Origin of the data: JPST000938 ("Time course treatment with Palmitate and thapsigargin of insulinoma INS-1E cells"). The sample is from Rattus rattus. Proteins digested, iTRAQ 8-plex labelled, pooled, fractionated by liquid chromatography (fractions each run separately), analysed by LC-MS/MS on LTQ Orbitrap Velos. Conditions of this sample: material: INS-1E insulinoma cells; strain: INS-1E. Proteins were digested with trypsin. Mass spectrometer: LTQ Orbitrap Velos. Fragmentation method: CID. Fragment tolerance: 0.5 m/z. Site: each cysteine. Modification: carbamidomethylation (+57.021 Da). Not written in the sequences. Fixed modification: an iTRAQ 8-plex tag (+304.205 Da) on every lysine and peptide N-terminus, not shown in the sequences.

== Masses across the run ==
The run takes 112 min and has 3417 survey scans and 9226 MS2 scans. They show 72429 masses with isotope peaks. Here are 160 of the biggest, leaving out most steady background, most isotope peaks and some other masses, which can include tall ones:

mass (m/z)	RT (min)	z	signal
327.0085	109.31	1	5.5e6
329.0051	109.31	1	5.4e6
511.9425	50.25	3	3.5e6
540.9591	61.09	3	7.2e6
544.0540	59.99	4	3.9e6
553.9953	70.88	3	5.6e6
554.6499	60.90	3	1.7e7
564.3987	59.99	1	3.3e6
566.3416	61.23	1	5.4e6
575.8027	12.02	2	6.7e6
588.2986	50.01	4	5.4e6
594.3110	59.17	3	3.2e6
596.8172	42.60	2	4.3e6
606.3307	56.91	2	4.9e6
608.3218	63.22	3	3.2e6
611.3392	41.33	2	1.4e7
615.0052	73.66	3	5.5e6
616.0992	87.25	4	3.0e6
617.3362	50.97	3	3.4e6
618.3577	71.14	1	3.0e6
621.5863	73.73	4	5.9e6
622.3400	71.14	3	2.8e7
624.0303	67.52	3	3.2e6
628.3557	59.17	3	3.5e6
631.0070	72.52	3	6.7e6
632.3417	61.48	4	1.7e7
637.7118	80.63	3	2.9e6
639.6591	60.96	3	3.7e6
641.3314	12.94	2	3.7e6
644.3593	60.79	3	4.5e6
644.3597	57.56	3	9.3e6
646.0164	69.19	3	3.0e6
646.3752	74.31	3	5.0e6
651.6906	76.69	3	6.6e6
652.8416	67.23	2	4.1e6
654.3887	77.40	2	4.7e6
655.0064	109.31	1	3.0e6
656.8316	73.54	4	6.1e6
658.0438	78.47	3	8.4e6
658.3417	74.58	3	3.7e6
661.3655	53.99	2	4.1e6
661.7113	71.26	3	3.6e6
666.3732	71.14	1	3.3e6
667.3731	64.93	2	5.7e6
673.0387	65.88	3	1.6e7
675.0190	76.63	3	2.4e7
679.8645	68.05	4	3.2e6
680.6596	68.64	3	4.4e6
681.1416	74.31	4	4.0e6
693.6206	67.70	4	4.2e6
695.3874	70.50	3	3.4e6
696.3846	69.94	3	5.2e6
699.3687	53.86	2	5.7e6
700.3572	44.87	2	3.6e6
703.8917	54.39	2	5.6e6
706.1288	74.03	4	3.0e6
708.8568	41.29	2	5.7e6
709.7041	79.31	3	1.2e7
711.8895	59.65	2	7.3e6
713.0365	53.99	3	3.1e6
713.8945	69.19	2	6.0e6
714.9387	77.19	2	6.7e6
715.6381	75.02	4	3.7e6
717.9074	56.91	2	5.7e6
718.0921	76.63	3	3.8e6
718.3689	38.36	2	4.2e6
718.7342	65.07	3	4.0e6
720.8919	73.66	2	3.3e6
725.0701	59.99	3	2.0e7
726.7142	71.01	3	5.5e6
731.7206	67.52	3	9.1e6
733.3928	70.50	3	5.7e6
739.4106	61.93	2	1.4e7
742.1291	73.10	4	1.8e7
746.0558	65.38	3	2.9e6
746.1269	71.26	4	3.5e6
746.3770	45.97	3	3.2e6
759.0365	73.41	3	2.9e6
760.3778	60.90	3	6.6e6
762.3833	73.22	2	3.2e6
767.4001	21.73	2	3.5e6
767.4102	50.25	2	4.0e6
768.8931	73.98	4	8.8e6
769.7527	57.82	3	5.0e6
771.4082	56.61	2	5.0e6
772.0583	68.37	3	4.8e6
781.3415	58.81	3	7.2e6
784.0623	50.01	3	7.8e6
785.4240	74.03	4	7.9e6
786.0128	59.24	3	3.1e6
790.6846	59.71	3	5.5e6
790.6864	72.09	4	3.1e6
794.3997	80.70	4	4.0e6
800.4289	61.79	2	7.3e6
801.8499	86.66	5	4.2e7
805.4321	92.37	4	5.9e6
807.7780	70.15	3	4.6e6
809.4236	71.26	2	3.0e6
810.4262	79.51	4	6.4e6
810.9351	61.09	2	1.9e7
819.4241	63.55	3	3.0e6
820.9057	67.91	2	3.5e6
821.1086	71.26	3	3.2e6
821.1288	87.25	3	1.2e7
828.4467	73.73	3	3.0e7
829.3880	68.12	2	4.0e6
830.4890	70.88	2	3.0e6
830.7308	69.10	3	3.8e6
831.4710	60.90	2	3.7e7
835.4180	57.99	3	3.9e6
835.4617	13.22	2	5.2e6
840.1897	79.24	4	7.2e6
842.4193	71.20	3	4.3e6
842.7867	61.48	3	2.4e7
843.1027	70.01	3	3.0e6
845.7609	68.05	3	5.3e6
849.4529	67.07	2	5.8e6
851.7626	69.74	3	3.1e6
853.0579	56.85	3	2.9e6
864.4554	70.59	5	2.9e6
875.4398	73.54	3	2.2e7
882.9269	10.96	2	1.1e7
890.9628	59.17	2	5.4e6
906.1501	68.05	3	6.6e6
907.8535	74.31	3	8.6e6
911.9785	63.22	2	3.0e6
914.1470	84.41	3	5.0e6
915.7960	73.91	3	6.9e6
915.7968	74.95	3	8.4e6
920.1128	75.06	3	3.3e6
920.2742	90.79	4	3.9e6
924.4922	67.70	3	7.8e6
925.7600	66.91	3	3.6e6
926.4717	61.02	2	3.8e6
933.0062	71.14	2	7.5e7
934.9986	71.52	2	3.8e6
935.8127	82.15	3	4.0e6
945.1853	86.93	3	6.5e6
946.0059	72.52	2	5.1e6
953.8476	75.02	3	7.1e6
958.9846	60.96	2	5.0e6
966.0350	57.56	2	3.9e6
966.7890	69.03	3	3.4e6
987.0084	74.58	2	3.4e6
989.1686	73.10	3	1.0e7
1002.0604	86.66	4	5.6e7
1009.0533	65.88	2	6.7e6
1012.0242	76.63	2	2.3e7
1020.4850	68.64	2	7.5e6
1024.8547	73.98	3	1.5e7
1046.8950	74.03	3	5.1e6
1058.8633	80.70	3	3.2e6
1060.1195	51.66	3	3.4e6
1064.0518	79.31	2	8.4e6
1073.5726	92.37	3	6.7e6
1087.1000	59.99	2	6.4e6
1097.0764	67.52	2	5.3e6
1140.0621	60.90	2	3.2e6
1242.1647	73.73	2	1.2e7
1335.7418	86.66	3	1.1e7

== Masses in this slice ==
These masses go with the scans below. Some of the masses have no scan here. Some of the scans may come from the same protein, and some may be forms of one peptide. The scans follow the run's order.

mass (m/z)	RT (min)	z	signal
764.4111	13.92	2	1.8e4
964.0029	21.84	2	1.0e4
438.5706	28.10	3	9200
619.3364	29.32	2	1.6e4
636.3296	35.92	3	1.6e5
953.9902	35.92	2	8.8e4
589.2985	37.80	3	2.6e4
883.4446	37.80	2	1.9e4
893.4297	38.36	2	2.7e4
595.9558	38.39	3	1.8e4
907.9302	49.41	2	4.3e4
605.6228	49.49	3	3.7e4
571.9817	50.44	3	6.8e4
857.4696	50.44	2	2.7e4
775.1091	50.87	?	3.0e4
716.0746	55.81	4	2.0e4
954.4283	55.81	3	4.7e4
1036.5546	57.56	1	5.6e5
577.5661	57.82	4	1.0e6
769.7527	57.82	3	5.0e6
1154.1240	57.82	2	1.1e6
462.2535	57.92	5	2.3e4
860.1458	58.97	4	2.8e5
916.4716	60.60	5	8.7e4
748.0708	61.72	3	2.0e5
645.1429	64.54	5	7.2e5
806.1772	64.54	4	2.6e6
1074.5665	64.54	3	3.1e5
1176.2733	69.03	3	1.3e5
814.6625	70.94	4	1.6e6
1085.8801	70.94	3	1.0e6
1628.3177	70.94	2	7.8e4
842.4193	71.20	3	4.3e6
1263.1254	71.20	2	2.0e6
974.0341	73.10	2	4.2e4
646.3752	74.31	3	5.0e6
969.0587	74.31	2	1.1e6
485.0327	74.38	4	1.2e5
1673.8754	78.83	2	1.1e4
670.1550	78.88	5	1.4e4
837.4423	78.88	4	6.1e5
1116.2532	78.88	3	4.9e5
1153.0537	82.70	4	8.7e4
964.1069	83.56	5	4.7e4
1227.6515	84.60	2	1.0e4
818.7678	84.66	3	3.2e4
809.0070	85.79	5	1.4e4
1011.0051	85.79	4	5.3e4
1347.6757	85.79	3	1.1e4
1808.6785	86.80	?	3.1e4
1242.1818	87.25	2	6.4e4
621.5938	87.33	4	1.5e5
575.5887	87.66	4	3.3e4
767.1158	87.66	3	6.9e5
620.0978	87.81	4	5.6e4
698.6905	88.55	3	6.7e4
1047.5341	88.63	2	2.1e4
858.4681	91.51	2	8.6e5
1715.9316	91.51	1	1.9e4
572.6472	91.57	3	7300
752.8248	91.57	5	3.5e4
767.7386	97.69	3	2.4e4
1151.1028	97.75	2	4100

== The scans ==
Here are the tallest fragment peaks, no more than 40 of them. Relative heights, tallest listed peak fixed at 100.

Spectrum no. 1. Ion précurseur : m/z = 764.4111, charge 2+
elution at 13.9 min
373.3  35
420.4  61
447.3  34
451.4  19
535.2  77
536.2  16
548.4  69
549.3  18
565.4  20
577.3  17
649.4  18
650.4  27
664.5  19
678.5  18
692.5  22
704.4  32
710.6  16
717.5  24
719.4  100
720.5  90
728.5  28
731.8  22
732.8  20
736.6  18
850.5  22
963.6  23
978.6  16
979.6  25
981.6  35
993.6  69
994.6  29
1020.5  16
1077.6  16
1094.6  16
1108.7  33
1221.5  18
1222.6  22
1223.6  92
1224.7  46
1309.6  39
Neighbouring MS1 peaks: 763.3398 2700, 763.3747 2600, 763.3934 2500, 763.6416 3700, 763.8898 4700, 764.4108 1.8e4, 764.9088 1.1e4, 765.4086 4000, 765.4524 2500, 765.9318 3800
Match: DDNSNLGGK (confidence 99%)
Annotation:
* 420.4 = b1
* 451.4 = y1
* 535.2 = b2
* 536.2 = b2+i
* 548.4 = y3-NH3
* 549.3 = y3-NH3+i
* 565.4 = y3
* 649.4 = b3
* 678.5 = y4
* 719.4 = b4-NH3
* 736.6 = b4
* 850.5 = b5
* 963.6 = b6
* 993.6 = y7
* 994.6 = y7+i
* 1020.5 = b7
* 1077.6 = b8
* 1108.7 = y8

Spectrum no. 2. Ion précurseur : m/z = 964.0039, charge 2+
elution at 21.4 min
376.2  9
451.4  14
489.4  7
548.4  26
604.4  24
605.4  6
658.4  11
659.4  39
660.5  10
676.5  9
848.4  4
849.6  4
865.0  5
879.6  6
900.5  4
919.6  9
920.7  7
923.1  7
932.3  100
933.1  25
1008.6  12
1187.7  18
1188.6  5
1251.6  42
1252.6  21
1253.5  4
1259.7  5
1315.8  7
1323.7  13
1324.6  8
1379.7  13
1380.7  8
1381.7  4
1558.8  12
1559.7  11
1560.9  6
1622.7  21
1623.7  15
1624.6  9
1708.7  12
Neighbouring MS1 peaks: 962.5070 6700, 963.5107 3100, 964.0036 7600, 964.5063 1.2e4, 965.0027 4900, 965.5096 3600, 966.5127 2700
Match: ALDM[Oxidation]QEGADQPK (confidence 99%)
Annotation:
* 376.2 = b1
* 451.4 = y1
* 489.4 = b2
* 548.4 = y2
* 604.4 = b3
* 605.4 = b3+i
* 658.4 = y3-H2O
* 659.4 = y3-NH3
* 660.5 = y3-NH3+i
* 676.5 = y3
* 879.6 = b5
* 919.6 = y6
* 1008.6 = b6
* 1251.6 = b9
* 1252.6 = b9+i
* 1323.7 = y9
* 1324.6 = y9+i
* 1379.7 = b10
* 1380.7 = b10+i

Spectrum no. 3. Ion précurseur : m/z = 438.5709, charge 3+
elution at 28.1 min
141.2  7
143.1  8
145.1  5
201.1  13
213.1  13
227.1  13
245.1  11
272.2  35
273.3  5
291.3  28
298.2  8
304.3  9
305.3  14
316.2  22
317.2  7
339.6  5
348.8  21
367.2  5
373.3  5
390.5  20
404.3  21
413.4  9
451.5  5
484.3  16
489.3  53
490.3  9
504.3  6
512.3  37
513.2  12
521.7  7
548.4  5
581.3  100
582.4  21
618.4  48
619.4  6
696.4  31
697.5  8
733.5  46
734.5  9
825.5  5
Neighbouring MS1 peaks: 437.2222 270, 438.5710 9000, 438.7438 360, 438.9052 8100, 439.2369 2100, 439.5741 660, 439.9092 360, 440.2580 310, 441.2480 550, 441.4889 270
Match: LAEDPT[Dehydrated]EPR (confidence 70%) or LAEDPTE[Dehydrated]PR (confidence 20%)
These differ only in where the modification sits.
Annotation, taking the likeliest candidate:
* 201.1 = y3^2
* 272.2 = y2
* 291.3 = y5^2
* 348.8 = y6^2
* 367.2 = b4^2
* 404.3 = y7-H2O^2
* 413.4 = y7^2
* 484.3 = y4
* 489.3 = b2
* 490.3 = b2+i
* 581.3 = y5
* 582.4 = y5+i
* 618.4 = b3
* 619.4 = b3+i
* 696.4 = y6
* 697.5 = y6+i
* 733.5 = b4
* 734.5 = b4+i
* 825.5 = y7

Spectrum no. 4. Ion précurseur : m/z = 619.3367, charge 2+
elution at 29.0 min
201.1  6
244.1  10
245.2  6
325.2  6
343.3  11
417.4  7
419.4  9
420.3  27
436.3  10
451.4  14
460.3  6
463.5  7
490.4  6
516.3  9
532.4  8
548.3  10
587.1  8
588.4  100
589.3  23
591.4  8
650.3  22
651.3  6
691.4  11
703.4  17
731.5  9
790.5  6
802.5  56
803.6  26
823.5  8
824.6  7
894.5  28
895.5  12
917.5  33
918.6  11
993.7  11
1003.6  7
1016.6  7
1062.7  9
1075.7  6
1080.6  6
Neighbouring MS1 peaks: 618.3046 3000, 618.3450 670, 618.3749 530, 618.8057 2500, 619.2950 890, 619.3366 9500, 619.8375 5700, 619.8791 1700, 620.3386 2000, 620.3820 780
Match: MITHFER (confidence 85%) or something else (confidence 15%)
Annotation:
* 436.3 = b1
* 451.4 = y3
* 588.4 = y4
* 589.3 = y4+i
* 650.3 = b3
* 651.3 = b3+i
* 802.5 = y6
* 803.6 = y6+i
* 917.5 = b5-NH3
* 918.6 = b5-NH3+i

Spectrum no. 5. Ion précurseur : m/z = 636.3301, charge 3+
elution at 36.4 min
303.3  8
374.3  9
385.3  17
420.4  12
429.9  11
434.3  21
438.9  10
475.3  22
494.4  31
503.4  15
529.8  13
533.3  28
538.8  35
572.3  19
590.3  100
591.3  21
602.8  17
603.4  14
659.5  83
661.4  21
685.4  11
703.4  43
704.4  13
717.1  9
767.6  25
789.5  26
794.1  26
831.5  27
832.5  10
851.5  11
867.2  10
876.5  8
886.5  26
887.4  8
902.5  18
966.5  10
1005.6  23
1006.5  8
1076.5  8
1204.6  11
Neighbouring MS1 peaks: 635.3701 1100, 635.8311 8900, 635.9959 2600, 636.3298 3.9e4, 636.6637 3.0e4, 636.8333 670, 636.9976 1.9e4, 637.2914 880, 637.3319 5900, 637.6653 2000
Match: EVQQSEAQIDTAQR (confidence 99%)
Annotation:
* 303.3 = y2
* 374.3 = y3
* 434.3 = b1
* 475.3 = y4
* 529.8 = b7-H2O^2
* 533.3 = b2
* 538.8 = b7^2
* 572.3 = y5-H2O
* 590.3 = y5
* 591.3 = y5+i
* 602.8 = b8^2
* 659.5 = b9^2
* 661.4 = b3
* 685.4 = y6-H2O
* 703.4 = y6
* 704.4 = y6+i
* 717.1 = b10^2
* 767.6 = b11^2
* 789.5 = b4
* 794.1 = b12-H2O^2
* 831.5 = y7
* 832.5 = y7+i
* 867.2 = b13^2
* 876.5 = b5
* 902.5 = y8
* 1005.6 = b6
* 1006.5 = b6+i
* 1076.5 = b7
* 1204.6 = b8

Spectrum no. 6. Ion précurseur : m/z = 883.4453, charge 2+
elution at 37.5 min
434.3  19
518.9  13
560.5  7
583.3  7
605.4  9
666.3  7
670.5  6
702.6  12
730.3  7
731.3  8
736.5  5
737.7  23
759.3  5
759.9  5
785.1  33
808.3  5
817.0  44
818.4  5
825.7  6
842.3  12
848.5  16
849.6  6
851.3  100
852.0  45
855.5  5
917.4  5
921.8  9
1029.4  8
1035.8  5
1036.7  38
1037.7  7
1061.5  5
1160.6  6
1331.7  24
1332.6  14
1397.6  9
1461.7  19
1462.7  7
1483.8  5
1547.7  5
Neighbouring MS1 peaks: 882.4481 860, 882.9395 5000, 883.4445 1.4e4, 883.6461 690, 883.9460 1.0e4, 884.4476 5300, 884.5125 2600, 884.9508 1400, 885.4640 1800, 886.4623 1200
Match: KLADM[Oxidation]YGGGDD (confidence 99%)
Annotation:
* 583.3 = y6
* 702.6 = b7^2
* 730.3 = y7
* 737.7 = b1
* 817.0 = b10^2
* 921.8 = b3
* 1029.4 = y10
* 1036.7 = b4
* 1037.7 = b4+i

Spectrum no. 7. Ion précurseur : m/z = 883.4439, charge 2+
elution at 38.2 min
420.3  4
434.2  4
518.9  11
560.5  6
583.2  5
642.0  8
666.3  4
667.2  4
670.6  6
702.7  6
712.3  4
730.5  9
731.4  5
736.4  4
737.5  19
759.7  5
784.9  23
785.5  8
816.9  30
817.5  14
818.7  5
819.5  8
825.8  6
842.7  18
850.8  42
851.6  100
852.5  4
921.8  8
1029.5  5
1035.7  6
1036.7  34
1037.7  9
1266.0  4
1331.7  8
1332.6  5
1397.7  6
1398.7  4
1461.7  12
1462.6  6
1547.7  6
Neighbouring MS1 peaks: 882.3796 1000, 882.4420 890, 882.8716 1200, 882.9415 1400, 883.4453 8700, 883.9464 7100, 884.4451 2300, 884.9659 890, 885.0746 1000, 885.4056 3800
The same precursor as scan 6. The peaks in common include that scan's b1, b3, b4, b7^2, b10^2, y6, y7 and y10.
Match: KLADM[Oxidation]YGGGDD (confidence 99%)
Annotation:
* 420.3 = y5
* 583.2 = y6
* 702.7 = b7^2
* 712.3 = y7-H2O
* 730.5 = y7
* 731.4 = y7+i
* 737.5 = b1
* 759.7 = b9^2
* 816.9 = b10^2
* 850.8 = b2
* 921.8 = b3
* 1029.5 = y10
* 1036.7 = b4
* 1037.7 = b4+i

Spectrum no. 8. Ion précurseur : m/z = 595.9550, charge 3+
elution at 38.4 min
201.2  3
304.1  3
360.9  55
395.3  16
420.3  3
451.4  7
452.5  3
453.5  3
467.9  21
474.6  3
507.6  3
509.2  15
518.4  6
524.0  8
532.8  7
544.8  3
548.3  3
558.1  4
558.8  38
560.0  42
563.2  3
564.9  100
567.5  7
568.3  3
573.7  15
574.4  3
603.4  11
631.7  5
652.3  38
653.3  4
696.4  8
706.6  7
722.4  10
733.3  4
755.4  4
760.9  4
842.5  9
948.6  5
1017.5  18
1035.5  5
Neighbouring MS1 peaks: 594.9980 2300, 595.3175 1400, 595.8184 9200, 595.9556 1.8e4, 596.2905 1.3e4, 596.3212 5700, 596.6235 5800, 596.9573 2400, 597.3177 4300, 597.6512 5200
Match: TSGGDPESVAGEYGR (confidence 90%)
Annotation:
* 395.3 = y3
* 509.2 = b8-H2O^2
* 518.4 = b8^2
* 524.0 = y10-H2O^2
* 532.8 = y10^2
* 558.8 = b9-H2O^2
* 563.2 = y5-H2O
* 603.4 = b10^2
* 652.3 = y6
* 653.3 = y6+i
* 696.4 = b12^2
* 722.4 = b5
* 948.6 = b7
* 1017.5 = b8-H2O
* 1035.5 = b8

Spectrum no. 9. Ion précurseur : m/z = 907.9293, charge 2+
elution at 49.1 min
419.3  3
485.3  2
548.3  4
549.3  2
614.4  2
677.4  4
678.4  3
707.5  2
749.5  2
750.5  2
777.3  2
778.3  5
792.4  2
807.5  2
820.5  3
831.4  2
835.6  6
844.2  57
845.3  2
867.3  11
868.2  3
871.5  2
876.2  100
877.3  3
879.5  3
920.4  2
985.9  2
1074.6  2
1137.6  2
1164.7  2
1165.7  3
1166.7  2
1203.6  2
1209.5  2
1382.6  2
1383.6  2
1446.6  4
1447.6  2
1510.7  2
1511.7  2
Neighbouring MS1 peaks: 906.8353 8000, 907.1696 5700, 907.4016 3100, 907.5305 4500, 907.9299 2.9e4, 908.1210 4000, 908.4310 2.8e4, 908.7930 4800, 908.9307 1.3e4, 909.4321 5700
Match: NEEM[Oxidation]ALEEM[Oxidation]VQR (confidence 90%)
Annotation:
* 419.3 = b1
* 548.3 = b2
* 677.4 = b3
* 678.4 = y5
* 867.3 = a5
* 1137.6 = b7

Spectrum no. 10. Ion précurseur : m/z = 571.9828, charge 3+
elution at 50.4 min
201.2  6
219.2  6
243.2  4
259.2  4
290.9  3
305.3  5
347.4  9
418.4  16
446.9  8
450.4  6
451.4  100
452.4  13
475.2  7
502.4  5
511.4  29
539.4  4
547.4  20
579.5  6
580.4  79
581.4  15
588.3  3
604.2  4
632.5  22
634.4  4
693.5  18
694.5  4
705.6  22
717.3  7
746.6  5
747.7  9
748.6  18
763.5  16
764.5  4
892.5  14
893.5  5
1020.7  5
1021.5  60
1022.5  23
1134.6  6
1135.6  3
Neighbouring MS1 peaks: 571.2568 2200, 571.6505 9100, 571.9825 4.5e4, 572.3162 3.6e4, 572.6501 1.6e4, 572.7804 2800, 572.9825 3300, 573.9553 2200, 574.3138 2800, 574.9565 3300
Match: LESEEELEK (confidence 99%)
Annotation:
* 290.9 = y2^2
* 347.4 = y3^2
* 418.4 = b1
* 446.9 = b5^2
* 451.4 = y1
* 452.4 = y1+i
* 502.4 = b6-H2O^2
* 511.4 = b6^2
* 547.4 = b2
* 580.4 = y2
* 581.4 = y2+i
* 632.5 = b8^2
* 634.4 = b3
* 693.5 = y3
* 694.5 = y3+i
* 763.5 = b4
* 764.5 = b4+i
* 892.5 = b5
* 893.5 = b5+i
* 1021.5 = b6
* 1022.5 = b6+i
* 1134.6 = b7
* 1135.6 = b7+i

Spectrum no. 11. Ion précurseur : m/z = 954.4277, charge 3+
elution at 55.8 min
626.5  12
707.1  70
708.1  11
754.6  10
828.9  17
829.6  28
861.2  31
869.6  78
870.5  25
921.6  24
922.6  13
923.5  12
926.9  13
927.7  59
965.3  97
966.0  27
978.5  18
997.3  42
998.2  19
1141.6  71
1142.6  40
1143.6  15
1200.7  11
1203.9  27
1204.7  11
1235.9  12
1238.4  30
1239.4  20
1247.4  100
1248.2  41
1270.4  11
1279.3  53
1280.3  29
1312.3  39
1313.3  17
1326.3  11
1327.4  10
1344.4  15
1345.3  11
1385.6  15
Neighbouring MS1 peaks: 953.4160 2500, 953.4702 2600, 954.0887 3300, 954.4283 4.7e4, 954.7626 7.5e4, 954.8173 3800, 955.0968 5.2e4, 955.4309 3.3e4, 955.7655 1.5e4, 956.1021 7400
Match: SAYQDFNGM[Oxidation]DRDYGPGSYGGLDR (confidence 90%)
Annotation:
* 626.5 = b3
* 707.1 = y13^2
* 754.6 = b4
* 861.2 = b12^2
* 869.6 = b5
* 870.5 = b5+i
* 921.6 = y9
* 922.6 = y9+i
* 978.5 = y10
* 997.3 = y18^2
* 1141.6 = y11
* 1142.6 = y11+i
* 1235.9 = y22^2
* 1344.4 = b22^2

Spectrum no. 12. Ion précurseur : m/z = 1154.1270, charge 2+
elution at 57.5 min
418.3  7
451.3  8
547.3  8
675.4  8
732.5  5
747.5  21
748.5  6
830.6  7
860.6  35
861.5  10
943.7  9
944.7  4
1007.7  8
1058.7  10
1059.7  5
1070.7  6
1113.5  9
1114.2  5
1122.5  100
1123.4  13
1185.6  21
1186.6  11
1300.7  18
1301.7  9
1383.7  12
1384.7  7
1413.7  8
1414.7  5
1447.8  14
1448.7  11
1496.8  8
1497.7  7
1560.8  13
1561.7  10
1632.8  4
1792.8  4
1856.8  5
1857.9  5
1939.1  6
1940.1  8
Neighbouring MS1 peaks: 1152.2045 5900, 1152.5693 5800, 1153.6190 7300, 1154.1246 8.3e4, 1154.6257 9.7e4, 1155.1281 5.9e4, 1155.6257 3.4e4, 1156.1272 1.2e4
Match: LEQGQPIDDLM[Oxidation]PAQK (confidence 99%)
Annotation:
* 418.3 = b1
* 451.3 = y1
* 547.3 = b2
* 675.4 = b3
* 732.5 = b4
* 747.5 = y4
* 748.5 = y4+i
* 860.6 = b5
* 861.5 = b5+i
* 1007.7 = y6
* 1070.7 = b7
* 1122.5 = y7
* 1123.4 = y7+i
* 1185.6 = b8
* 1186.6 = b8+i
* 1300.7 = b9
* 1301.7 = b9+i
* 1413.7 = b10
* 1414.7 = b10+i
* 1447.8 = y10
* 1448.7 = y10+i
* 1560.8 = b11
* 1561.7 = b11+i
* 1632.8 = y12
* 1856.8 = b14
* 1857.9 = b14+i

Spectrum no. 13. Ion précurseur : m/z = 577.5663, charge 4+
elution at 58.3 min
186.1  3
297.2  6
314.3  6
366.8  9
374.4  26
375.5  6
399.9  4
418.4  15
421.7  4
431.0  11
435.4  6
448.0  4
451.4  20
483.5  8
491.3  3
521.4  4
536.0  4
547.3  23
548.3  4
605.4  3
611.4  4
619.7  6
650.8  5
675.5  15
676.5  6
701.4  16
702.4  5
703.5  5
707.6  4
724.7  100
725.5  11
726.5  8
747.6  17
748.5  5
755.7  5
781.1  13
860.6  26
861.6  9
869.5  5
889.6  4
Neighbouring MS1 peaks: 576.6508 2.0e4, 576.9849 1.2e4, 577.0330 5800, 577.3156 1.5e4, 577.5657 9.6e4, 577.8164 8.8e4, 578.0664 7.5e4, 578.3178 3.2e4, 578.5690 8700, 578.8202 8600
Same neutral mass as scan 12, at another charge. The peaks in common include that scan's b1, b2, b3, b5, y1 and y4.
Match: LEQGQPIDDLM[Oxidation]PAQK (confidence 99%)
Annotation:
* 366.8 = b4^2
* 374.4 = y4^2
* 418.4 = b1
* 431.0 = b5^2
* 448.0 = y5^2
* 451.4 = y1
* 536.0 = b7^2
* 547.3 = b2
* 548.3 = b2+i
* 675.5 = b3
* 676.5 = b3+i
* 707.6 = b10^2
* 724.7 = y10^2
* 747.6 = y4
* 748.5 = y4+i
* 781.1 = b11^2
* 860.6 = b5
* 861.6 = b5+i

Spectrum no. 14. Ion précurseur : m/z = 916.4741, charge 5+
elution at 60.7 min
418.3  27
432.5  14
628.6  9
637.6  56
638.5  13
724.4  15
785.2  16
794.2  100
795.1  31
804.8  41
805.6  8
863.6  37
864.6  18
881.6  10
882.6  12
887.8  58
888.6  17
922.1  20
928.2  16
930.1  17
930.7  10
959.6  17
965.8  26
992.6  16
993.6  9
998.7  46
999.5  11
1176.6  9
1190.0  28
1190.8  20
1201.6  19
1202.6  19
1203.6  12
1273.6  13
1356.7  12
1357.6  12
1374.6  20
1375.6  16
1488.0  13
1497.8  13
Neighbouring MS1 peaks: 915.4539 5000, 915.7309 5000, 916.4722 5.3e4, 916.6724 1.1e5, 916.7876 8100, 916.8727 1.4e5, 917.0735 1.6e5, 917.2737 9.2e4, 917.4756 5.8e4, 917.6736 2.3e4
Match: IPQEPRPSPEGDPSPPPPPTPM[Oxidation]SALVPDTPPDTPPAM[Oxidation]K (confidence 60%) or something else (confidence 40%)
Annotation:
* 418.3 = b1
* 432.5 = y5^2
* 637.6 = y9^2
* 794.2 = y12^2
* 804.8 = b12^2
* 863.6 = y5
* 864.6 = y5+i
* 1176.6 = y8
* 1190.0 = b20^2
* 1273.6 = y9
* 1356.7 = y10-H2O
* 1357.6 = y10-H2O+i
* 1374.6 = y10
* 1375.6 = y10+i
* 1488.0 = b26-H2O^2

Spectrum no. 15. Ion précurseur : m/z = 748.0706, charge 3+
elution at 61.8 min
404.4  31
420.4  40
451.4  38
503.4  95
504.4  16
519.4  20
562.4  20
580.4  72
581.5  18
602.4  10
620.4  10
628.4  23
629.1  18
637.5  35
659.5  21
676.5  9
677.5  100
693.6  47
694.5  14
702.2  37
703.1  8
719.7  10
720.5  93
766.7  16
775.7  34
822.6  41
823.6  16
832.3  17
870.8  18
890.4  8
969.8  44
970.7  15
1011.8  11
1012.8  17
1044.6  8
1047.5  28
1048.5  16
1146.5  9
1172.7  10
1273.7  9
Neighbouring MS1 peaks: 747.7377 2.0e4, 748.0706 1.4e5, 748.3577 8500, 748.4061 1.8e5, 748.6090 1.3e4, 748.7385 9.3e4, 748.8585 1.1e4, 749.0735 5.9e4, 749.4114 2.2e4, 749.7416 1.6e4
Match: VVPGEEEQTFEIEK (confidence 99%)
Annotation:
* 404.4 = b1
* 451.4 = y1
* 503.4 = b2
* 504.4 = b2+i
* 562.4 = y2-H2O
* 580.4 = y2
* 581.5 = y2+i
* 628.4 = b9-H2O^2
* 637.5 = b9^2
* 676.5 = y3-NH3
* 693.6 = y3
* 694.5 = y3+i
* 702.2 = b10-H2O^2
* 766.7 = b11-H2O^2
* 775.7 = b11^2
* 822.6 = y4
* 823.6 = y4+i
* 832.3 = b12^2
* 870.8 = y12^2
* 969.8 = y5
* 970.7 = y5+i
* 1044.6 = b7
* 1172.7 = b8
* 1273.7 = b9

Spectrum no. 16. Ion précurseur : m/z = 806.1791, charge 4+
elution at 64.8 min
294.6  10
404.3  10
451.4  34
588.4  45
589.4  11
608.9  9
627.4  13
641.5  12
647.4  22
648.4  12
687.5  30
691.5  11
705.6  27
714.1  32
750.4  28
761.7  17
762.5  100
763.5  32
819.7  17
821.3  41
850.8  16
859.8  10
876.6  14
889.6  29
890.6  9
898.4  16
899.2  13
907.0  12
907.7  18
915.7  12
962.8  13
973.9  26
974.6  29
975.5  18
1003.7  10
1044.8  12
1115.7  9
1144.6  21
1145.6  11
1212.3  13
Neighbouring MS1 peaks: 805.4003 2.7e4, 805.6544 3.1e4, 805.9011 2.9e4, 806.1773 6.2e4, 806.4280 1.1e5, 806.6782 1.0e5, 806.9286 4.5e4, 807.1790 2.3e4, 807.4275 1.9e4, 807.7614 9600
Match: VQDDPDGLHQLDGTPLTAEDIVHK (confidence 99%)
Annotation:
* 404.3 = b1
* 451.4 = y1
* 588.4 = y2
* 589.4 = y2+i
* 608.9 = y8^2
* 641.5 = b9^2
* 647.4 = b3
* 648.4 = b3+i
* 687.5 = y3
* 705.6 = b10^2
* 714.1 = y10^2
* 750.4 = y18^3
* 762.5 = b4
* 763.5 = b4+i
* 819.7 = b12^2
* 850.8 = y13^2
* 889.6 = b14-H2O^2
* 907.0 = y14^2
* 915.7 = y5
* 974.6 = b6
* 975.5 = b6+i
* 1003.7 = b16^2
* 1044.8 = y6
* 1115.7 = y7
* 1144.6 = b8
* 1145.6 = b8+i

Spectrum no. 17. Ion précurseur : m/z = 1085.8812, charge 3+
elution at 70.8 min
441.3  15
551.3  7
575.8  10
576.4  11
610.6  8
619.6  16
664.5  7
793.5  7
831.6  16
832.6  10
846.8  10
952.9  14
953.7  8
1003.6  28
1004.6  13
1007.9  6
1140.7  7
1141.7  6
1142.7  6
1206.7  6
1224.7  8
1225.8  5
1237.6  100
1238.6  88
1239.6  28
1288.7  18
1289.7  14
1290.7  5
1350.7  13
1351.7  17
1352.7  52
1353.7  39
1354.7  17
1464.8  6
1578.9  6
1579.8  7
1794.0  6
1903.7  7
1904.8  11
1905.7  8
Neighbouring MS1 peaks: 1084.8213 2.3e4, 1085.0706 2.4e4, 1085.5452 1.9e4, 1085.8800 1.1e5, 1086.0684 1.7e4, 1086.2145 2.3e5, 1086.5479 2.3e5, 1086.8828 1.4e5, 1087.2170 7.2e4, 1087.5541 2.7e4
Match: M[Oxidation]VIEACSLQPDIDILPHGDQTQIGER (confidence 90%)
Annotation:
* 551.3 = b2
* 619.6 = y11^2
* 664.5 = b3
* 793.5 = b4
* 831.6 = y7
* 832.6 = y7+i
* 846.8 = y15^2
* 952.9 = y17^2
* 1003.6 = y9
* 1004.6 = y9+i
* 1140.7 = y10
* 1141.7 = y10+i
* 1206.7 = b8-H2O
* 1224.7 = b8
* 1225.8 = b8+i
* 1237.6 = y11
* 1238.6 = y11+i
* 1350.7 = y12
* 1352.7 = b9
* 1353.7 = b9+i
* 1578.9 = y14
* 1579.8 = y14+i

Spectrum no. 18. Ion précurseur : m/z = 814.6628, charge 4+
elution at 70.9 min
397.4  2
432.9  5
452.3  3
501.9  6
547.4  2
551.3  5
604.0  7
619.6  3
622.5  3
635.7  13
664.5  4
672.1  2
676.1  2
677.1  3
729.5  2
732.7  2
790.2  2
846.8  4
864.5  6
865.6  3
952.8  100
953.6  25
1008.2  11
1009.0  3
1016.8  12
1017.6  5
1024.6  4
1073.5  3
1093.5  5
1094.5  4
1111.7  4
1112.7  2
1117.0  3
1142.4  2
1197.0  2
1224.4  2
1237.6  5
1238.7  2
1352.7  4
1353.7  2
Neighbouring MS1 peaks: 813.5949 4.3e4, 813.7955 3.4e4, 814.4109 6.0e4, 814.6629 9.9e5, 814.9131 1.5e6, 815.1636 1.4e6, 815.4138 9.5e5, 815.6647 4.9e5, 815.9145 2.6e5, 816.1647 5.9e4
Same neutral mass as scan 17, at another charge and at about the same time. The peaks in common include scan 17's b2, b3, b9, y11 and y17^2.
Match: M[Oxidation]VIEACSLQPDIDILPHGDQTQIGER (confidence 99%)
Annotation:
* 452.3 = b1
* 551.3 = b2
* 635.7 = y17^3
* 664.5 = b3
* 790.2 = y14^2
* 864.5 = b5
* 865.6 = b5+i
* 952.8 = y17^2
* 1008.2 = y18-NH3^2
* 1016.8 = y18^2
* 1024.6 = b6
* 1093.5 = b7-H2O
* 1094.5 = b7-H2O+i
* 1111.7 = b7
* 1112.7 = b7+i
* 1237.6 = y11
* 1238.7 = y11+i
* 1352.7 = b9
* 1353.7 = b9+i

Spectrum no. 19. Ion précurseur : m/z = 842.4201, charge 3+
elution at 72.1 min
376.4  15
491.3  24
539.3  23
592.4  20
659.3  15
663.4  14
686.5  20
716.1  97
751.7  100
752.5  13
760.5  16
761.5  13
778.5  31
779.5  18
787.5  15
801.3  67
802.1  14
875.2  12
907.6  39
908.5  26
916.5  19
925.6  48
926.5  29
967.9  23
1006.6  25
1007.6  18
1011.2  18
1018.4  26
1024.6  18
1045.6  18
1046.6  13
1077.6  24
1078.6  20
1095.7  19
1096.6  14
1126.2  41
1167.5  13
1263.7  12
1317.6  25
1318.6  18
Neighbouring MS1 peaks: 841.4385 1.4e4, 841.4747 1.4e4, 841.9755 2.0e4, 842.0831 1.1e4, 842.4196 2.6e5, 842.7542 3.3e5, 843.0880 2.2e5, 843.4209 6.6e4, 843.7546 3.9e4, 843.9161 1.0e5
Match: AYFTEESGQIAVFDATNTTR (confidence 99%)
Annotation:
* 376.4 = b1
* 491.3 = y4
* 539.3 = b2 or y10-H2O^2
* 592.4 = y5
* 663.4 = y6
* 686.5 = b3
* 716.1 = b10^2
* 751.7 = b11^2
* 760.5 = y7-H2O
* 778.5 = y7
* 779.5 = y7+i
* 787.5 = b4
* 801.3 = b12^2
* 916.5 = b5
* 925.6 = y8
* 926.5 = y8+i
* 967.9 = b15^2
* 1006.6 = y9-H2O
* 1018.4 = b16^2
* 1024.6 = y9
* 1045.6 = b6
* 1046.6 = b6+i
* 1077.6 = y10-H2O
* 1078.6 = y10-H2O+i
* 1095.7 = y10
* 1096.6 = y10+i
* 1317.6 = b9
* 1318.6 = b9+i

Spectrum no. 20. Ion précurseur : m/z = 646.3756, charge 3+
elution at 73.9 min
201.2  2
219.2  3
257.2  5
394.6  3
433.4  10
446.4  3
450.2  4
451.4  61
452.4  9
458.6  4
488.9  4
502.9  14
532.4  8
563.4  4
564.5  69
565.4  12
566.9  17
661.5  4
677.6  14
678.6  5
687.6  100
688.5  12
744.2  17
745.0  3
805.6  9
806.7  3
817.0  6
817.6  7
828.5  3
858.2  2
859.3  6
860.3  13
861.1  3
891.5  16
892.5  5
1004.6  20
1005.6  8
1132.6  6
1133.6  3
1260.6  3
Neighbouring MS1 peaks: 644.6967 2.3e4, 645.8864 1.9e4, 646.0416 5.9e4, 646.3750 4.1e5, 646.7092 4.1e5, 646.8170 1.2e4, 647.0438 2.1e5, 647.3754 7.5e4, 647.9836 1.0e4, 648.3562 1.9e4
Match: QVEDDIQQLLK (confidence 99%)
Annotation:
* 433.4 = b1
* 446.4 = b5^2
* 451.4 = y1
* 452.4 = y1+i
* 502.9 = b6^2
* 532.4 = b2
* 564.5 = y2
* 565.4 = y2+i
* 566.9 = b7^2
* 661.5 = b3
* 677.6 = y3
* 687.6 = b9^2
* 744.2 = b10^2 or y10-H2O^2
* 805.6 = y4
* 806.7 = y4+i
* 891.5 = b5
* 892.5 = b5+i
* 1004.6 = b6
* 1005.6 = b6+i
* 1132.6 = b7
* 1133.6 = b7+i
* 1260.6 = b8

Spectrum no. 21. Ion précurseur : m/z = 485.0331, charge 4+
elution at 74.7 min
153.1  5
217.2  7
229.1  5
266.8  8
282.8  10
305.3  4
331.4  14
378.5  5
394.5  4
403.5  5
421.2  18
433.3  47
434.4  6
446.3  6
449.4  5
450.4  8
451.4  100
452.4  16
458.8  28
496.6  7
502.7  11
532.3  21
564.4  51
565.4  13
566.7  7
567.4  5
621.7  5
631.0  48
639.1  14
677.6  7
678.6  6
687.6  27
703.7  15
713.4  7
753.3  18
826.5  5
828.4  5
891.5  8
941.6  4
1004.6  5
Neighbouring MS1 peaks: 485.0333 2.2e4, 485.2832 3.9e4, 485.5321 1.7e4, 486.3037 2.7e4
The same neutral mass as scan 20, in a different charge state. Shared peaks include that scan's b5, b5^2, b6, b6^2, b9^2, y1, y2 and y3.
Match: QVEDDIQQLLK (confidence 99%)
Annotation:
* 282.8 = y2^2
* 331.4 = b3^2
* 403.5 = y4^2
* 433.3 = b1
* 446.3 = b5^2
* 451.4 = y1
* 452.4 = y1+i
* 502.7 = b6^2
* 532.3 = b2
* 564.4 = y2
* 565.4 = y2+i
* 631.0 = b8^2
* 639.1 = y8^2
* 677.6 = y3
* 687.6 = b9^2
* 703.7 = y9^2
* 753.3 = y10^2
* 891.5 = b5
* 1004.6 = b6

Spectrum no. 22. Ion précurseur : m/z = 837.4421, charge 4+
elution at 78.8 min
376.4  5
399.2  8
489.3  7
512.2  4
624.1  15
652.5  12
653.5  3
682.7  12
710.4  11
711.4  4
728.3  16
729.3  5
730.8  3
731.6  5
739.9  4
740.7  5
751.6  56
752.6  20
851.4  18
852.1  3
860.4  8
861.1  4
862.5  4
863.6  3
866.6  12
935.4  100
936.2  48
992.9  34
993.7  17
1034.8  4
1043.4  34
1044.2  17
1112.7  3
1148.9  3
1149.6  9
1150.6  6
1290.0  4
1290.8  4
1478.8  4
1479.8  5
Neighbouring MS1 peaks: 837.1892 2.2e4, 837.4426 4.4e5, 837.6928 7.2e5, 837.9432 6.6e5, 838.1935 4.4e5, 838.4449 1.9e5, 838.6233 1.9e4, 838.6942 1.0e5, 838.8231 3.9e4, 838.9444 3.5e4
Match: AIYVPADDLTDPAPATTFAHLDATTVLSR (confidence 90%)
Annotation:
* 489.3 = b2
* 624.1 = y18^3
* 652.5 = b3
* 653.5 = b3+i
* 682.7 = b10^2
* 751.6 = b4
* 752.6 = b4+i
* 851.4 = y16^2
* 862.5 = y8
* 935.4 = y18^2
* 992.9 = y19^2
* 1043.4 = y20^2
* 1112.7 = y10
* 1149.6 = b8
* 1150.6 = b8+i
* 1478.8 = b11

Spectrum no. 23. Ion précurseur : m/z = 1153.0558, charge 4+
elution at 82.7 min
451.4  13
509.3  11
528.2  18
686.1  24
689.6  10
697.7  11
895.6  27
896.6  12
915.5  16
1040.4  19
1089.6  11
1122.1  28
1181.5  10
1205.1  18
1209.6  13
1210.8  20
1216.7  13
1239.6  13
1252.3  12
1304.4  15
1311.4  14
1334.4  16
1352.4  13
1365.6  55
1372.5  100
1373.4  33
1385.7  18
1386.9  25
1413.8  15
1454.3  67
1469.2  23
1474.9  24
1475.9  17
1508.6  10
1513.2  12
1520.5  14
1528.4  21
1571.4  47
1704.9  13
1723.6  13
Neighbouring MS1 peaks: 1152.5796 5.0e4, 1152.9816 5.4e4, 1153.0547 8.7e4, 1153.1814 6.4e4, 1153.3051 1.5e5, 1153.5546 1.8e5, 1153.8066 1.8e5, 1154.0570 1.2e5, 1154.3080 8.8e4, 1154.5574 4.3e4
Match: DSLM[Dioxidation]GAPCAMVSFYPDIPEVNASKVCGEFVFLM[Oxidation]DR (confidence 30%) or DSLMGAPCAM[Dioxidation]VSFYPDIPEVNASKVCGEFVFLM[Oxidation]DR (confidence 5%) or something else (confidence 65%)
These differ only in where the modification sits.
Annotation, taking the likeliest candidate:
* 915.5 = y21^3
* 1209.6 = y18^2 or b19^2
* 1239.6 = b9
* 1372.5 = y21^2

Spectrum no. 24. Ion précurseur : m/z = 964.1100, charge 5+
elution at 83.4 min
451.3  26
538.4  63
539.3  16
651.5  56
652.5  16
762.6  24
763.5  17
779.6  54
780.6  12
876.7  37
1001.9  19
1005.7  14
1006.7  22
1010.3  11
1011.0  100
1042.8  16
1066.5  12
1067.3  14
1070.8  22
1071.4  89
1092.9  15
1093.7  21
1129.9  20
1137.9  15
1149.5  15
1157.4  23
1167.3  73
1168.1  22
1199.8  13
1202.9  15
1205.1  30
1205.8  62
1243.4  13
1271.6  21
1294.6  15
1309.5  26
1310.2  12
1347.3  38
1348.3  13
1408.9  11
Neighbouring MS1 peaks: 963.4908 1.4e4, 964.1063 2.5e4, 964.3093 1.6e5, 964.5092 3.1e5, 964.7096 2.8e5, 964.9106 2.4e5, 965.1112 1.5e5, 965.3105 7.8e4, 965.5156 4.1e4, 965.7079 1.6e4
Match: not identified

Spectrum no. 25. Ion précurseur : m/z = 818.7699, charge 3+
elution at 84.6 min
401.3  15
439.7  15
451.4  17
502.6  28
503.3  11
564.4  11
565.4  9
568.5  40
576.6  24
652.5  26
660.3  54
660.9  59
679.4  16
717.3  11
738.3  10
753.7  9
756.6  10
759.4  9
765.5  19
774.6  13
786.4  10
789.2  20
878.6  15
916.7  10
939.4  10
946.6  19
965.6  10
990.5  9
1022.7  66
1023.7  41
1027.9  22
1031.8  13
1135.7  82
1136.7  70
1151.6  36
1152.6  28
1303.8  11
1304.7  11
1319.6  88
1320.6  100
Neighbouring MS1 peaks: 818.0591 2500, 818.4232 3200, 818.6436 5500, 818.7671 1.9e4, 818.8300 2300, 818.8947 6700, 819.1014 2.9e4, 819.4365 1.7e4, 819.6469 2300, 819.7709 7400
Match: SLM[Oxidation]ILSGLPAPDFIDYPER (confidence 99%)
Annotation:
* 401.3 = y3
* 564.4 = y4
* 568.5 = b8^2
* 576.6 = y9^2
* 652.5 = b3 or b10^2
* 660.3 = y11^2
* 679.4 = y5
* 717.3 = y12^2
* 765.5 = b4
* 789.2 = y14^2
* 878.6 = b5
* 965.6 = b6
* 1022.7 = b7
* 1023.7 = b7+i
* 1027.9 = b16^2
* 1135.7 = b8
* 1136.7 = b8+i
* 1151.6 = y9
* 1152.6 = y9+i
* 1303.8 = b10
* 1319.6 = y11

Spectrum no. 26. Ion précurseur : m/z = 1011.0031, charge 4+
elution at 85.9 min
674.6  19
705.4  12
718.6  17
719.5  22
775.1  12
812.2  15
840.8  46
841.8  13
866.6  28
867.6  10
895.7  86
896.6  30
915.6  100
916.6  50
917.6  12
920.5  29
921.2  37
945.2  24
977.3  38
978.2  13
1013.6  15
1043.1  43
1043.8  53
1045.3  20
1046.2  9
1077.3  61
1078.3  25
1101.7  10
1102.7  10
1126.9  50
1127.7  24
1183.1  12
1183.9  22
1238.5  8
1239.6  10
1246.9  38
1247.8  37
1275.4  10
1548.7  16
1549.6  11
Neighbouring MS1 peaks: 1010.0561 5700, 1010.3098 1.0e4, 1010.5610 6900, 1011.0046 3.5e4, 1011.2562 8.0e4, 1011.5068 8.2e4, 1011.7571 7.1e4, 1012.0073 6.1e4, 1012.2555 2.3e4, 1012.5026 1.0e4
Match: GEDLFM[Oxidation]CM[Oxidation]DIQLVEALCGFQKPISTLDNR (confidence 99%)
Annotation:
* 674.6 = y9^2
* 705.4 = y6
* 718.6 = y16^3 or b9^2
* 719.5 = b4
* 775.1 = b10^2
* 812.2 = y11^2
* 840.8 = y12^2
* 866.6 = b5
* 867.6 = b5+i
* 895.7 = b12^2
* 915.6 = y8
* 916.6 = y8+i
* 945.2 = b13^2
* 977.3 = y14^2
* 1013.6 = b6
* 1045.3 = b15^2
* 1077.3 = y16^2
* 1101.7 = b16^2
* 1126.9 = y17^2
* 1183.1 = y18^2
* 1548.7 = b10
* 1549.6 = b10+i

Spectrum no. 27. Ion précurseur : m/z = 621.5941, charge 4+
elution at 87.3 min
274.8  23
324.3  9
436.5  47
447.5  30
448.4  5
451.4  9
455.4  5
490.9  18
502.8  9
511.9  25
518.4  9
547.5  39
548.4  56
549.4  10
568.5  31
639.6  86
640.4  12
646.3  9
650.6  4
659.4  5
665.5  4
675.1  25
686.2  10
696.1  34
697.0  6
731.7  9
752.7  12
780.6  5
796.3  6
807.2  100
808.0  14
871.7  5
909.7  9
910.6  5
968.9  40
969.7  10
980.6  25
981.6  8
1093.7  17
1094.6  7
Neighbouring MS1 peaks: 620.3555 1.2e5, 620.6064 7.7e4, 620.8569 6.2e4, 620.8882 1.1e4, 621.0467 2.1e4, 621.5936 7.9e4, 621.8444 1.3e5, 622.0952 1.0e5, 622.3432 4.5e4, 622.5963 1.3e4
Match: NVFDEAILAALEPPEPK and a sodium ion in place of a proton (+21.982 Da), position not fixed by the fragments (confidence 90%)
Annotation:
* 274.8 = y2^2
* 436.5 = y5^2
* 451.4 = y1
* 455.4 = b5^2
* 490.9 = b6^2
* 511.9 = y6^2
* 518.4 = b2
* 547.5 = b7^2
* 548.4 = y2
* 549.4 = y2+i
* 568.5 = y7^2
* 639.6 = y9^2 or b9^2
* 659.4 = y3-H2O
* 665.5 = b3
* 675.1 = b10^2
* 696.1 = y10^2
* 731.7 = b11^2
* 752.7 = y11^2
* 780.6 = b4
* 807.2 = b12^2
* 871.7 = y5
* 909.7 = b5
* 910.6 = b5+i
* 968.9 = b15^2
* 980.6 = b6
* 981.6 = b6+i
* 1093.7 = b7
* 1094.6 = b7+i

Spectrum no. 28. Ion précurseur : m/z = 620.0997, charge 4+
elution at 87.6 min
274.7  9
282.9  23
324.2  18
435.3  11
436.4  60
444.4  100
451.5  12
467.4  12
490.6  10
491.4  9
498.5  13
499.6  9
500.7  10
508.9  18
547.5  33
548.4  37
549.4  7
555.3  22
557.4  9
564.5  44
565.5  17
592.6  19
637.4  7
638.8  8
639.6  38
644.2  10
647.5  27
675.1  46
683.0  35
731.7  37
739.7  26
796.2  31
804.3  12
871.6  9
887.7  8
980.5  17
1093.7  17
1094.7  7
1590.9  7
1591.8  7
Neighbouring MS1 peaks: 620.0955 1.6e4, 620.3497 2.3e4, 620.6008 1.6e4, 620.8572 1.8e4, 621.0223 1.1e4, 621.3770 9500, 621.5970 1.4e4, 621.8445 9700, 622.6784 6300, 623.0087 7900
Match: NVFDEAILAALEP[Oxidation]PEPK (confidence 15%) or NVFDEAILAALEPP[Oxidation]EPK (confidence 15%) or NVFDEAILAALEPPEP[Oxidation]K (confidence 10%) or something else (confidence 60%)
These differ only in where the modification sits.
Annotation, taking the likeliest candidate:
* 274.7 = y2^2
* 444.4 = y5^2
* 451.5 = y1
* 508.9 = y6^2
* 547.5 = b7^2
* 548.4 = y2
* 549.4 = y2+i
* 637.4 = a3
* 639.6 = b9^2
* 647.5 = b3-H2O
* 675.1 = b10^2
* 731.7 = b11^2
* 796.2 = b12^2
* 887.7 = y5
* 980.5 = b6 or y15^2
* 1093.7 = b7
* 1094.7 = b7+i
* 1590.9 = b12
* 1591.8 = b12+i

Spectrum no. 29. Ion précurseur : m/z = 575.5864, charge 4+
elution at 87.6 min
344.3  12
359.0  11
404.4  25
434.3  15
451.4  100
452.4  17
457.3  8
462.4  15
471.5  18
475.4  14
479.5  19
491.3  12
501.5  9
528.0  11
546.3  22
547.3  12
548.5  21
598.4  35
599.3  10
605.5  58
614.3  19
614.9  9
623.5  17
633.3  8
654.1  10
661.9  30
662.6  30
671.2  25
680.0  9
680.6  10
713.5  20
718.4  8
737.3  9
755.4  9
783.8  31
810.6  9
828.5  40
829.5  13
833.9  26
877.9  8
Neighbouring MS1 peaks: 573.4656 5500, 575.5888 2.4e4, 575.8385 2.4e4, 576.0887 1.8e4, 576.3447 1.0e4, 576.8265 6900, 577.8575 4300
Match: VAASTGIDLLLLDDFK (confidence 99%)
Annotation:
* 404.4 = b1
* 434.3 = y1-NH3
* 451.4 = y1
* 452.4 = y1+i
* 457.3 = b2-H2O
* 471.5 = y5^2
* 475.4 = b2
* 501.5 = b8-H2O^2
* 528.0 = y6^2
* 598.4 = y2
* 599.3 = y2+i
* 605.5 = a4
* 623.5 = b10^2
* 680.0 = b11^2
* 713.5 = y3
* 783.8 = y11^2
* 828.5 = y4
* 829.5 = y4+i
* 877.9 = y13^2

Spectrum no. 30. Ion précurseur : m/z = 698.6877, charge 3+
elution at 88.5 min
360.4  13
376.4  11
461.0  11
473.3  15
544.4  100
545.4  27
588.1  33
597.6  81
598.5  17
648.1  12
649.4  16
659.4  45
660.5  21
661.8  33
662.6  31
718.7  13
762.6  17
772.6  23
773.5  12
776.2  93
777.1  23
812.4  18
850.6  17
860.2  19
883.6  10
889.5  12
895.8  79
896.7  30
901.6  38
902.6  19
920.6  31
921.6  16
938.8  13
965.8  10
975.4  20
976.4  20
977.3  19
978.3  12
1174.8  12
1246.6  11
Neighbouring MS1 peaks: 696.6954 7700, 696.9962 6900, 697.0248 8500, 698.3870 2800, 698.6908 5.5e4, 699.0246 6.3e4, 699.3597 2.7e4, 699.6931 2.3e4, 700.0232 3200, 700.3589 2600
Match: ACLIFFDEIDAIGGAR with a sodium ion in place of a proton (+21.982 Da); the site is not settled (confidence 90%)
Annotation:
* 360.4 = y4
* 376.4 = b1
* 473.3 = y5
* 544.4 = y6
* 545.4 = y6+i
* 597.6 = b7^2
* 649.4 = b3
* 659.4 = y7
* 660.5 = y7+i
* 661.8 = b8^2
* 718.7 = b9^2
* 762.6 = b4
* 772.6 = y8
* 773.5 = y8+i
* 776.2 = b10^2
* 860.2 = y15^2
* 883.6 = y9-H2O
* 901.6 = y9
* 902.6 = y9+i

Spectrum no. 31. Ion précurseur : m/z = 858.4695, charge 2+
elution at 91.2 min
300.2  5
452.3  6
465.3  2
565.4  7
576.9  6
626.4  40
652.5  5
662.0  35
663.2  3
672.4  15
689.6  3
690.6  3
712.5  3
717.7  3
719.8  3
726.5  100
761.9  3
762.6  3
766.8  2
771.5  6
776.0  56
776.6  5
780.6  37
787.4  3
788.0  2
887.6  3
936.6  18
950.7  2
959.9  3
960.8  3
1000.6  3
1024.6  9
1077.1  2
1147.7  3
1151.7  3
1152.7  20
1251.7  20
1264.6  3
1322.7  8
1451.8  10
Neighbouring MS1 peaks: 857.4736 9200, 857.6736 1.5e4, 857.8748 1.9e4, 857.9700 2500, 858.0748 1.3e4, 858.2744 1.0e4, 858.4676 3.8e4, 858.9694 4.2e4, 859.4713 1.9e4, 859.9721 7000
Match: FLSQPFQVAEVF (confidence 99%)
Annotation:
* 452.3 = b1
* 465.3 = y4
* 565.4 = b2
* 652.5 = b3
* 762.6 = b4-H2O
* 780.6 = b4
* 936.6 = y8
* 1024.6 = b6
* 1151.7 = y10
* 1152.7 = b7
* 1251.7 = b8
* 1264.6 = y11
* 1322.7 = b9
* 1451.8 = b10

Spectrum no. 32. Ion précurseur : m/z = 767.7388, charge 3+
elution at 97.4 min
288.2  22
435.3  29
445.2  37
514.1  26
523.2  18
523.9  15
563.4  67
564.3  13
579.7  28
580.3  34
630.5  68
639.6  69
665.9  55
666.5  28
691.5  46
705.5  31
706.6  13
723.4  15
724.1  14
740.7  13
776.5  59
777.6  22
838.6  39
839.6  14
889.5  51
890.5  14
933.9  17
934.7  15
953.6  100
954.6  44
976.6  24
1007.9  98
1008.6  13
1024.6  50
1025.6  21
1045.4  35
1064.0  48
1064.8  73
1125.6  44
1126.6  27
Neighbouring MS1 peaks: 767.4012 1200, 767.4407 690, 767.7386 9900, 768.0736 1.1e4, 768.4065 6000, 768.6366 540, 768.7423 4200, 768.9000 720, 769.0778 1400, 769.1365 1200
Match: EAEAALSSLTADFQQFLR (confidence 99%)
Annotation:
* 288.2 = y2
* 435.3 = y3
* 563.4 = y4
* 564.3 = y4+i
* 630.5 = b10-H2O^2
* 639.6 = b10^2
* 691.5 = y5
* 705.5 = b4
* 706.6 = b4+i
* 723.4 = b12-H2O^2
* 776.5 = b5
* 777.6 = b5+i
* 838.6 = y6
* 839.6 = y6+i
* 889.5 = b6
* 890.5 = b6+i
* 953.6 = y7
* 954.6 = y7+i
* 976.6 = b7
* 1007.9 = b16^2
* 1024.6 = y8
* 1025.6 = y8+i
* 1064.0 = b17^2
* 1125.6 = y9
* 1126.6 = y9+i

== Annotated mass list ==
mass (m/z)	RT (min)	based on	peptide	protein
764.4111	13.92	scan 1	DDNSNLGGK	Scg3
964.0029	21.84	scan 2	ALDM[Oxidation]QEGADQPK	Pfkfb2
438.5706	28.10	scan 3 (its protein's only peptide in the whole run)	LAEDPT[Dehydrated]EPR (site uncertain)	Kcnj11 (rests on one peptide)
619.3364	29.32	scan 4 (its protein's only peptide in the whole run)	MITHFER	Tmem87a (rests on one peptide)
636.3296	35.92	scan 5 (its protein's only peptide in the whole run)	EVQQSEAQIDTAQR	Ddx27 (rests on one peptide)
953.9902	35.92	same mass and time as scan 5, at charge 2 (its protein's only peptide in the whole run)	EVQQSEAQIDTAQR	Ddx27 (rests on one peptide)
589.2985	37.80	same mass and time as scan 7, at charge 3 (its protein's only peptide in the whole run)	KLADM[Oxidation]YGGGDD	Cdh2 (rests on one peptide)
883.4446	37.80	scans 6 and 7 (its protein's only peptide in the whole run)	KLADM[Oxidation]YGGGDD	Cdh2 (rests on one peptide)
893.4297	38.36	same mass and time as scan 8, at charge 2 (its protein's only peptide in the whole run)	TSGGDPESVAGEYGR	Eif3l (rests on one peptide)
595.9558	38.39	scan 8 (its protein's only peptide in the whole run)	TSGGDPESVAGEYGR	Eif3l (rests on one peptide)
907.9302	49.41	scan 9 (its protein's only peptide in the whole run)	NEEM[Oxidation]ALEEM[Oxidation]VQR	Mcf2l (rests on one peptide)
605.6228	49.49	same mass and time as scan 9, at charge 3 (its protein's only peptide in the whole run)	NEEM[Oxidation]ALEEM[Oxidation]VQR	Mcf2l (rests on one peptide)
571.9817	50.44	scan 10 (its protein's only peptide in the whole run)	LESEEELEK	Mtx1 (rests on one peptide)
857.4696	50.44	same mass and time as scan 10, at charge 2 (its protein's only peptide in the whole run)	LESEEELEK	Mtx1 (rests on one peptide)
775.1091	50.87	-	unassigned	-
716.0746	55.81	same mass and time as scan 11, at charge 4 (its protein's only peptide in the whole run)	SAYQDFNGM[Oxidation]DRDYGPGSYGGLDR	Zfp326 (rests on one peptide)
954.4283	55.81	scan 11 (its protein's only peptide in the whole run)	SAYQDFNGM[Oxidation]DRDYGPGSYGGLDR	Zfp326 (rests on one peptide)
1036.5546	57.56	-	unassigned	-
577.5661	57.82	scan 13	LEQGQPIDDLM[Oxidation]PAQK	Ckb
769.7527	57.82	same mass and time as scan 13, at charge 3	LEQGQPIDDLM[Oxidation]PAQK	Ckb
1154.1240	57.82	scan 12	LEQGQPIDDLM[Oxidation]PAQK	Ckb
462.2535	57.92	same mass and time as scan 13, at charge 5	LEQGQPIDDLM[Oxidation]PAQK	Ckb
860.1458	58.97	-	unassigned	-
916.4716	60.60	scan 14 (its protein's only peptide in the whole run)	IPQEPRPSPEGDPSPPPPPTPM[Oxidation]SALVPDTPPDTPPAM[Oxidation]K (uncertain)	Map7d1, if the peptide is right (rests on one peptide)
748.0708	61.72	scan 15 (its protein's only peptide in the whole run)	VVPGEEEQTFEIEK	Plat (rests on one peptide)
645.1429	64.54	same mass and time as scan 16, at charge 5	VQDDPDGLHQLDGTPLTAEDIVHK	Scg3
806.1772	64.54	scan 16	VQDDPDGLHQLDGTPLTAEDIVHK	Scg3
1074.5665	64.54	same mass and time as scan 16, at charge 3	VQDDPDGLHQLDGTPLTAEDIVHK	Scg3
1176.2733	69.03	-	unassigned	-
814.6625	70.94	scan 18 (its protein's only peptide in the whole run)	M[Oxidation]VIEACSLQPDIDILPHGDQTQIGER	Abcc8 (rests on one peptide)
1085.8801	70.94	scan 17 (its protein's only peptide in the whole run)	M[Oxidation]VIEACSLQPDIDILPHGDQTQIGER	Abcc8 (rests on one peptide)
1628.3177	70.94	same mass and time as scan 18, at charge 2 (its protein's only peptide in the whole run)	M[Oxidation]VIEACSLQPDIDILPHGDQTQIGER	Abcc8 (rests on one peptide)
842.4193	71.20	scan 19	AYFTEESGQIAVFDATNTTR	Pfkfb2
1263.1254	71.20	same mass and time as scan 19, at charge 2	AYFTEESGQIAVFDATNTTR	Pfkfb2
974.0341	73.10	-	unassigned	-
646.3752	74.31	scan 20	QVEDDIQQLLK	Psmc2
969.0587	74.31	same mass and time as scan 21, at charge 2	QVEDDIQQLLK	Psmc2
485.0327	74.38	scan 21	QVEDDIQQLLK	Psmc2
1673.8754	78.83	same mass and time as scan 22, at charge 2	AIYVPADDLTDPAPATTFAHLDATTVLSR	Atp5f1b
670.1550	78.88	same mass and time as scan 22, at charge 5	AIYVPADDLTDPAPATTFAHLDATTVLSR	Atp5f1b
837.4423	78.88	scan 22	AIYVPADDLTDPAPATTFAHLDATTVLSR	Atp5f1b
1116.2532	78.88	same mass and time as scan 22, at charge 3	AIYVPADDLTDPAPATTFAHLDATTVLSR	Atp5f1b
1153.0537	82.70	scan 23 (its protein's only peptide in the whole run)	DSLM[Dioxidation]GAPCAMVSFYPDIPEVNASKVCGEFVFLM[Oxidation]DR (only a guess)	Vwa5a, if the peptide is right (rests on one peptide)
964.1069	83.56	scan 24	unassigned	-
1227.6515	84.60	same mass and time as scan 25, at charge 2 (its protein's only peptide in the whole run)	SLM[Oxidation]ILSGLPAPDFIDYPER	Mid2 (rests on one peptide)
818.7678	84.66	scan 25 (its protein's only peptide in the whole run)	SLM[Oxidation]ILSGLPAPDFIDYPER	Mid2 (rests on one peptide)
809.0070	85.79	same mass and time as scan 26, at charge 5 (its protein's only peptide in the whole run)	GEDLFM[Oxidation]CM[Oxidation]DIQLVEALCGFQKPISTLDNR	Dnaja1 (rests on one peptide)
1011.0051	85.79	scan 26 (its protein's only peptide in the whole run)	GEDLFM[Oxidation]CM[Oxidation]DIQLVEALCGFQKPISTLDNR	Dnaja1 (rests on one peptide)
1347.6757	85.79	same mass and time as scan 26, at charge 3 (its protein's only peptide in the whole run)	GEDLFM[Oxidation]CM[Oxidation]DIQLVEALCGFQKPISTLDNR	Dnaja1 (rests on one peptide)
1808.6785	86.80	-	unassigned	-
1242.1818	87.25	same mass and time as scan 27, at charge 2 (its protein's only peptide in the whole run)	NVFDEAILAALEPPEPK with a sodium ion in place of a proton (+21.982 Da) (unlocalised)	Cdc42 (rests on one peptide)
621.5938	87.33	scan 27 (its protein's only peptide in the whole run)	NVFDEAILAALEPPEPK, carrying a sodium ion in place of a proton (+21.982 Da) at an undetermined site	Cdc42 (rests on one peptide)
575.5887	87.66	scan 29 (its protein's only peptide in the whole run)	VAASTGIDLLLLDDFK	Mcu (rests on one peptide)
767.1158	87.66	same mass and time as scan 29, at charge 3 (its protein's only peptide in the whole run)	VAASTGIDLLLLDDFK	Mcu (rests on one peptide)
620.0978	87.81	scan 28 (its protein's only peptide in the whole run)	NVFDEAILAALEP[Oxidation]PEPK (only a guess)	Cdc42, if the peptide is right (rests on one peptide)
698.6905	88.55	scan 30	ACLIFFDEIDAIGGAR with a sodium ion in place of a proton (+21.982 Da); the site is not settled	Psmc2
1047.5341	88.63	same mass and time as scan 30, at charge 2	ACLIFFDEIDAIGGAR + a sodium ion in place of a proton (+21.982 Da) (site open)	Psmc2
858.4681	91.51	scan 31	FLSQPFQVAEVF	Atp5f1b
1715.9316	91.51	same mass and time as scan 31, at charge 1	FLSQPFQVAEVF	Atp5f1b
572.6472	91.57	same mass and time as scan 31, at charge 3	FLSQPFQVAEVF	Atp5f1b
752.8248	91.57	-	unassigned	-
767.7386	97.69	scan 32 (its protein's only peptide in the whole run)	EAEAALSSLTADFQQFLR	Pigo (rests on one peptide)
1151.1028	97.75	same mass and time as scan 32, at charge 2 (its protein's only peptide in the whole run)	EAEAALSSLTADFQQFLR	Pigo (rests on one peptide)

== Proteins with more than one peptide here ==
- Scans 1 and 16: 2 peptides of Secretogranin-3 (Scg3, P47868, Rattus norvegicus). These scans cover residues 134-157 and 392-400 of its 471 residues.
- Scans 2 and 19: 2 peptides of 6-phosphofructo-2-kinase/fructose-2,6-bisphosphatase 2 (Pfkfb2, Q9JJH5, Rattus norvegicus). These scans cover residues 118-137 and 500-511 of its 557 residues.
- Scans 20, 21 and 30: 2 peptides of 26S proteasome regulatory subunit 7 (Psmc2, Q63347, Rattus norvegicus). These scans cover residues 47-57 and 269-284 of its 433 residues.
- Scans 22 and 31: 2 peptides of ATP synthase F(1) complex catalytic subunit beta, mitochondrial (Atp5f1b, P10719, Rattus norvegicus). These scans cover residues 359-387 and 463-474 of its 529 residues.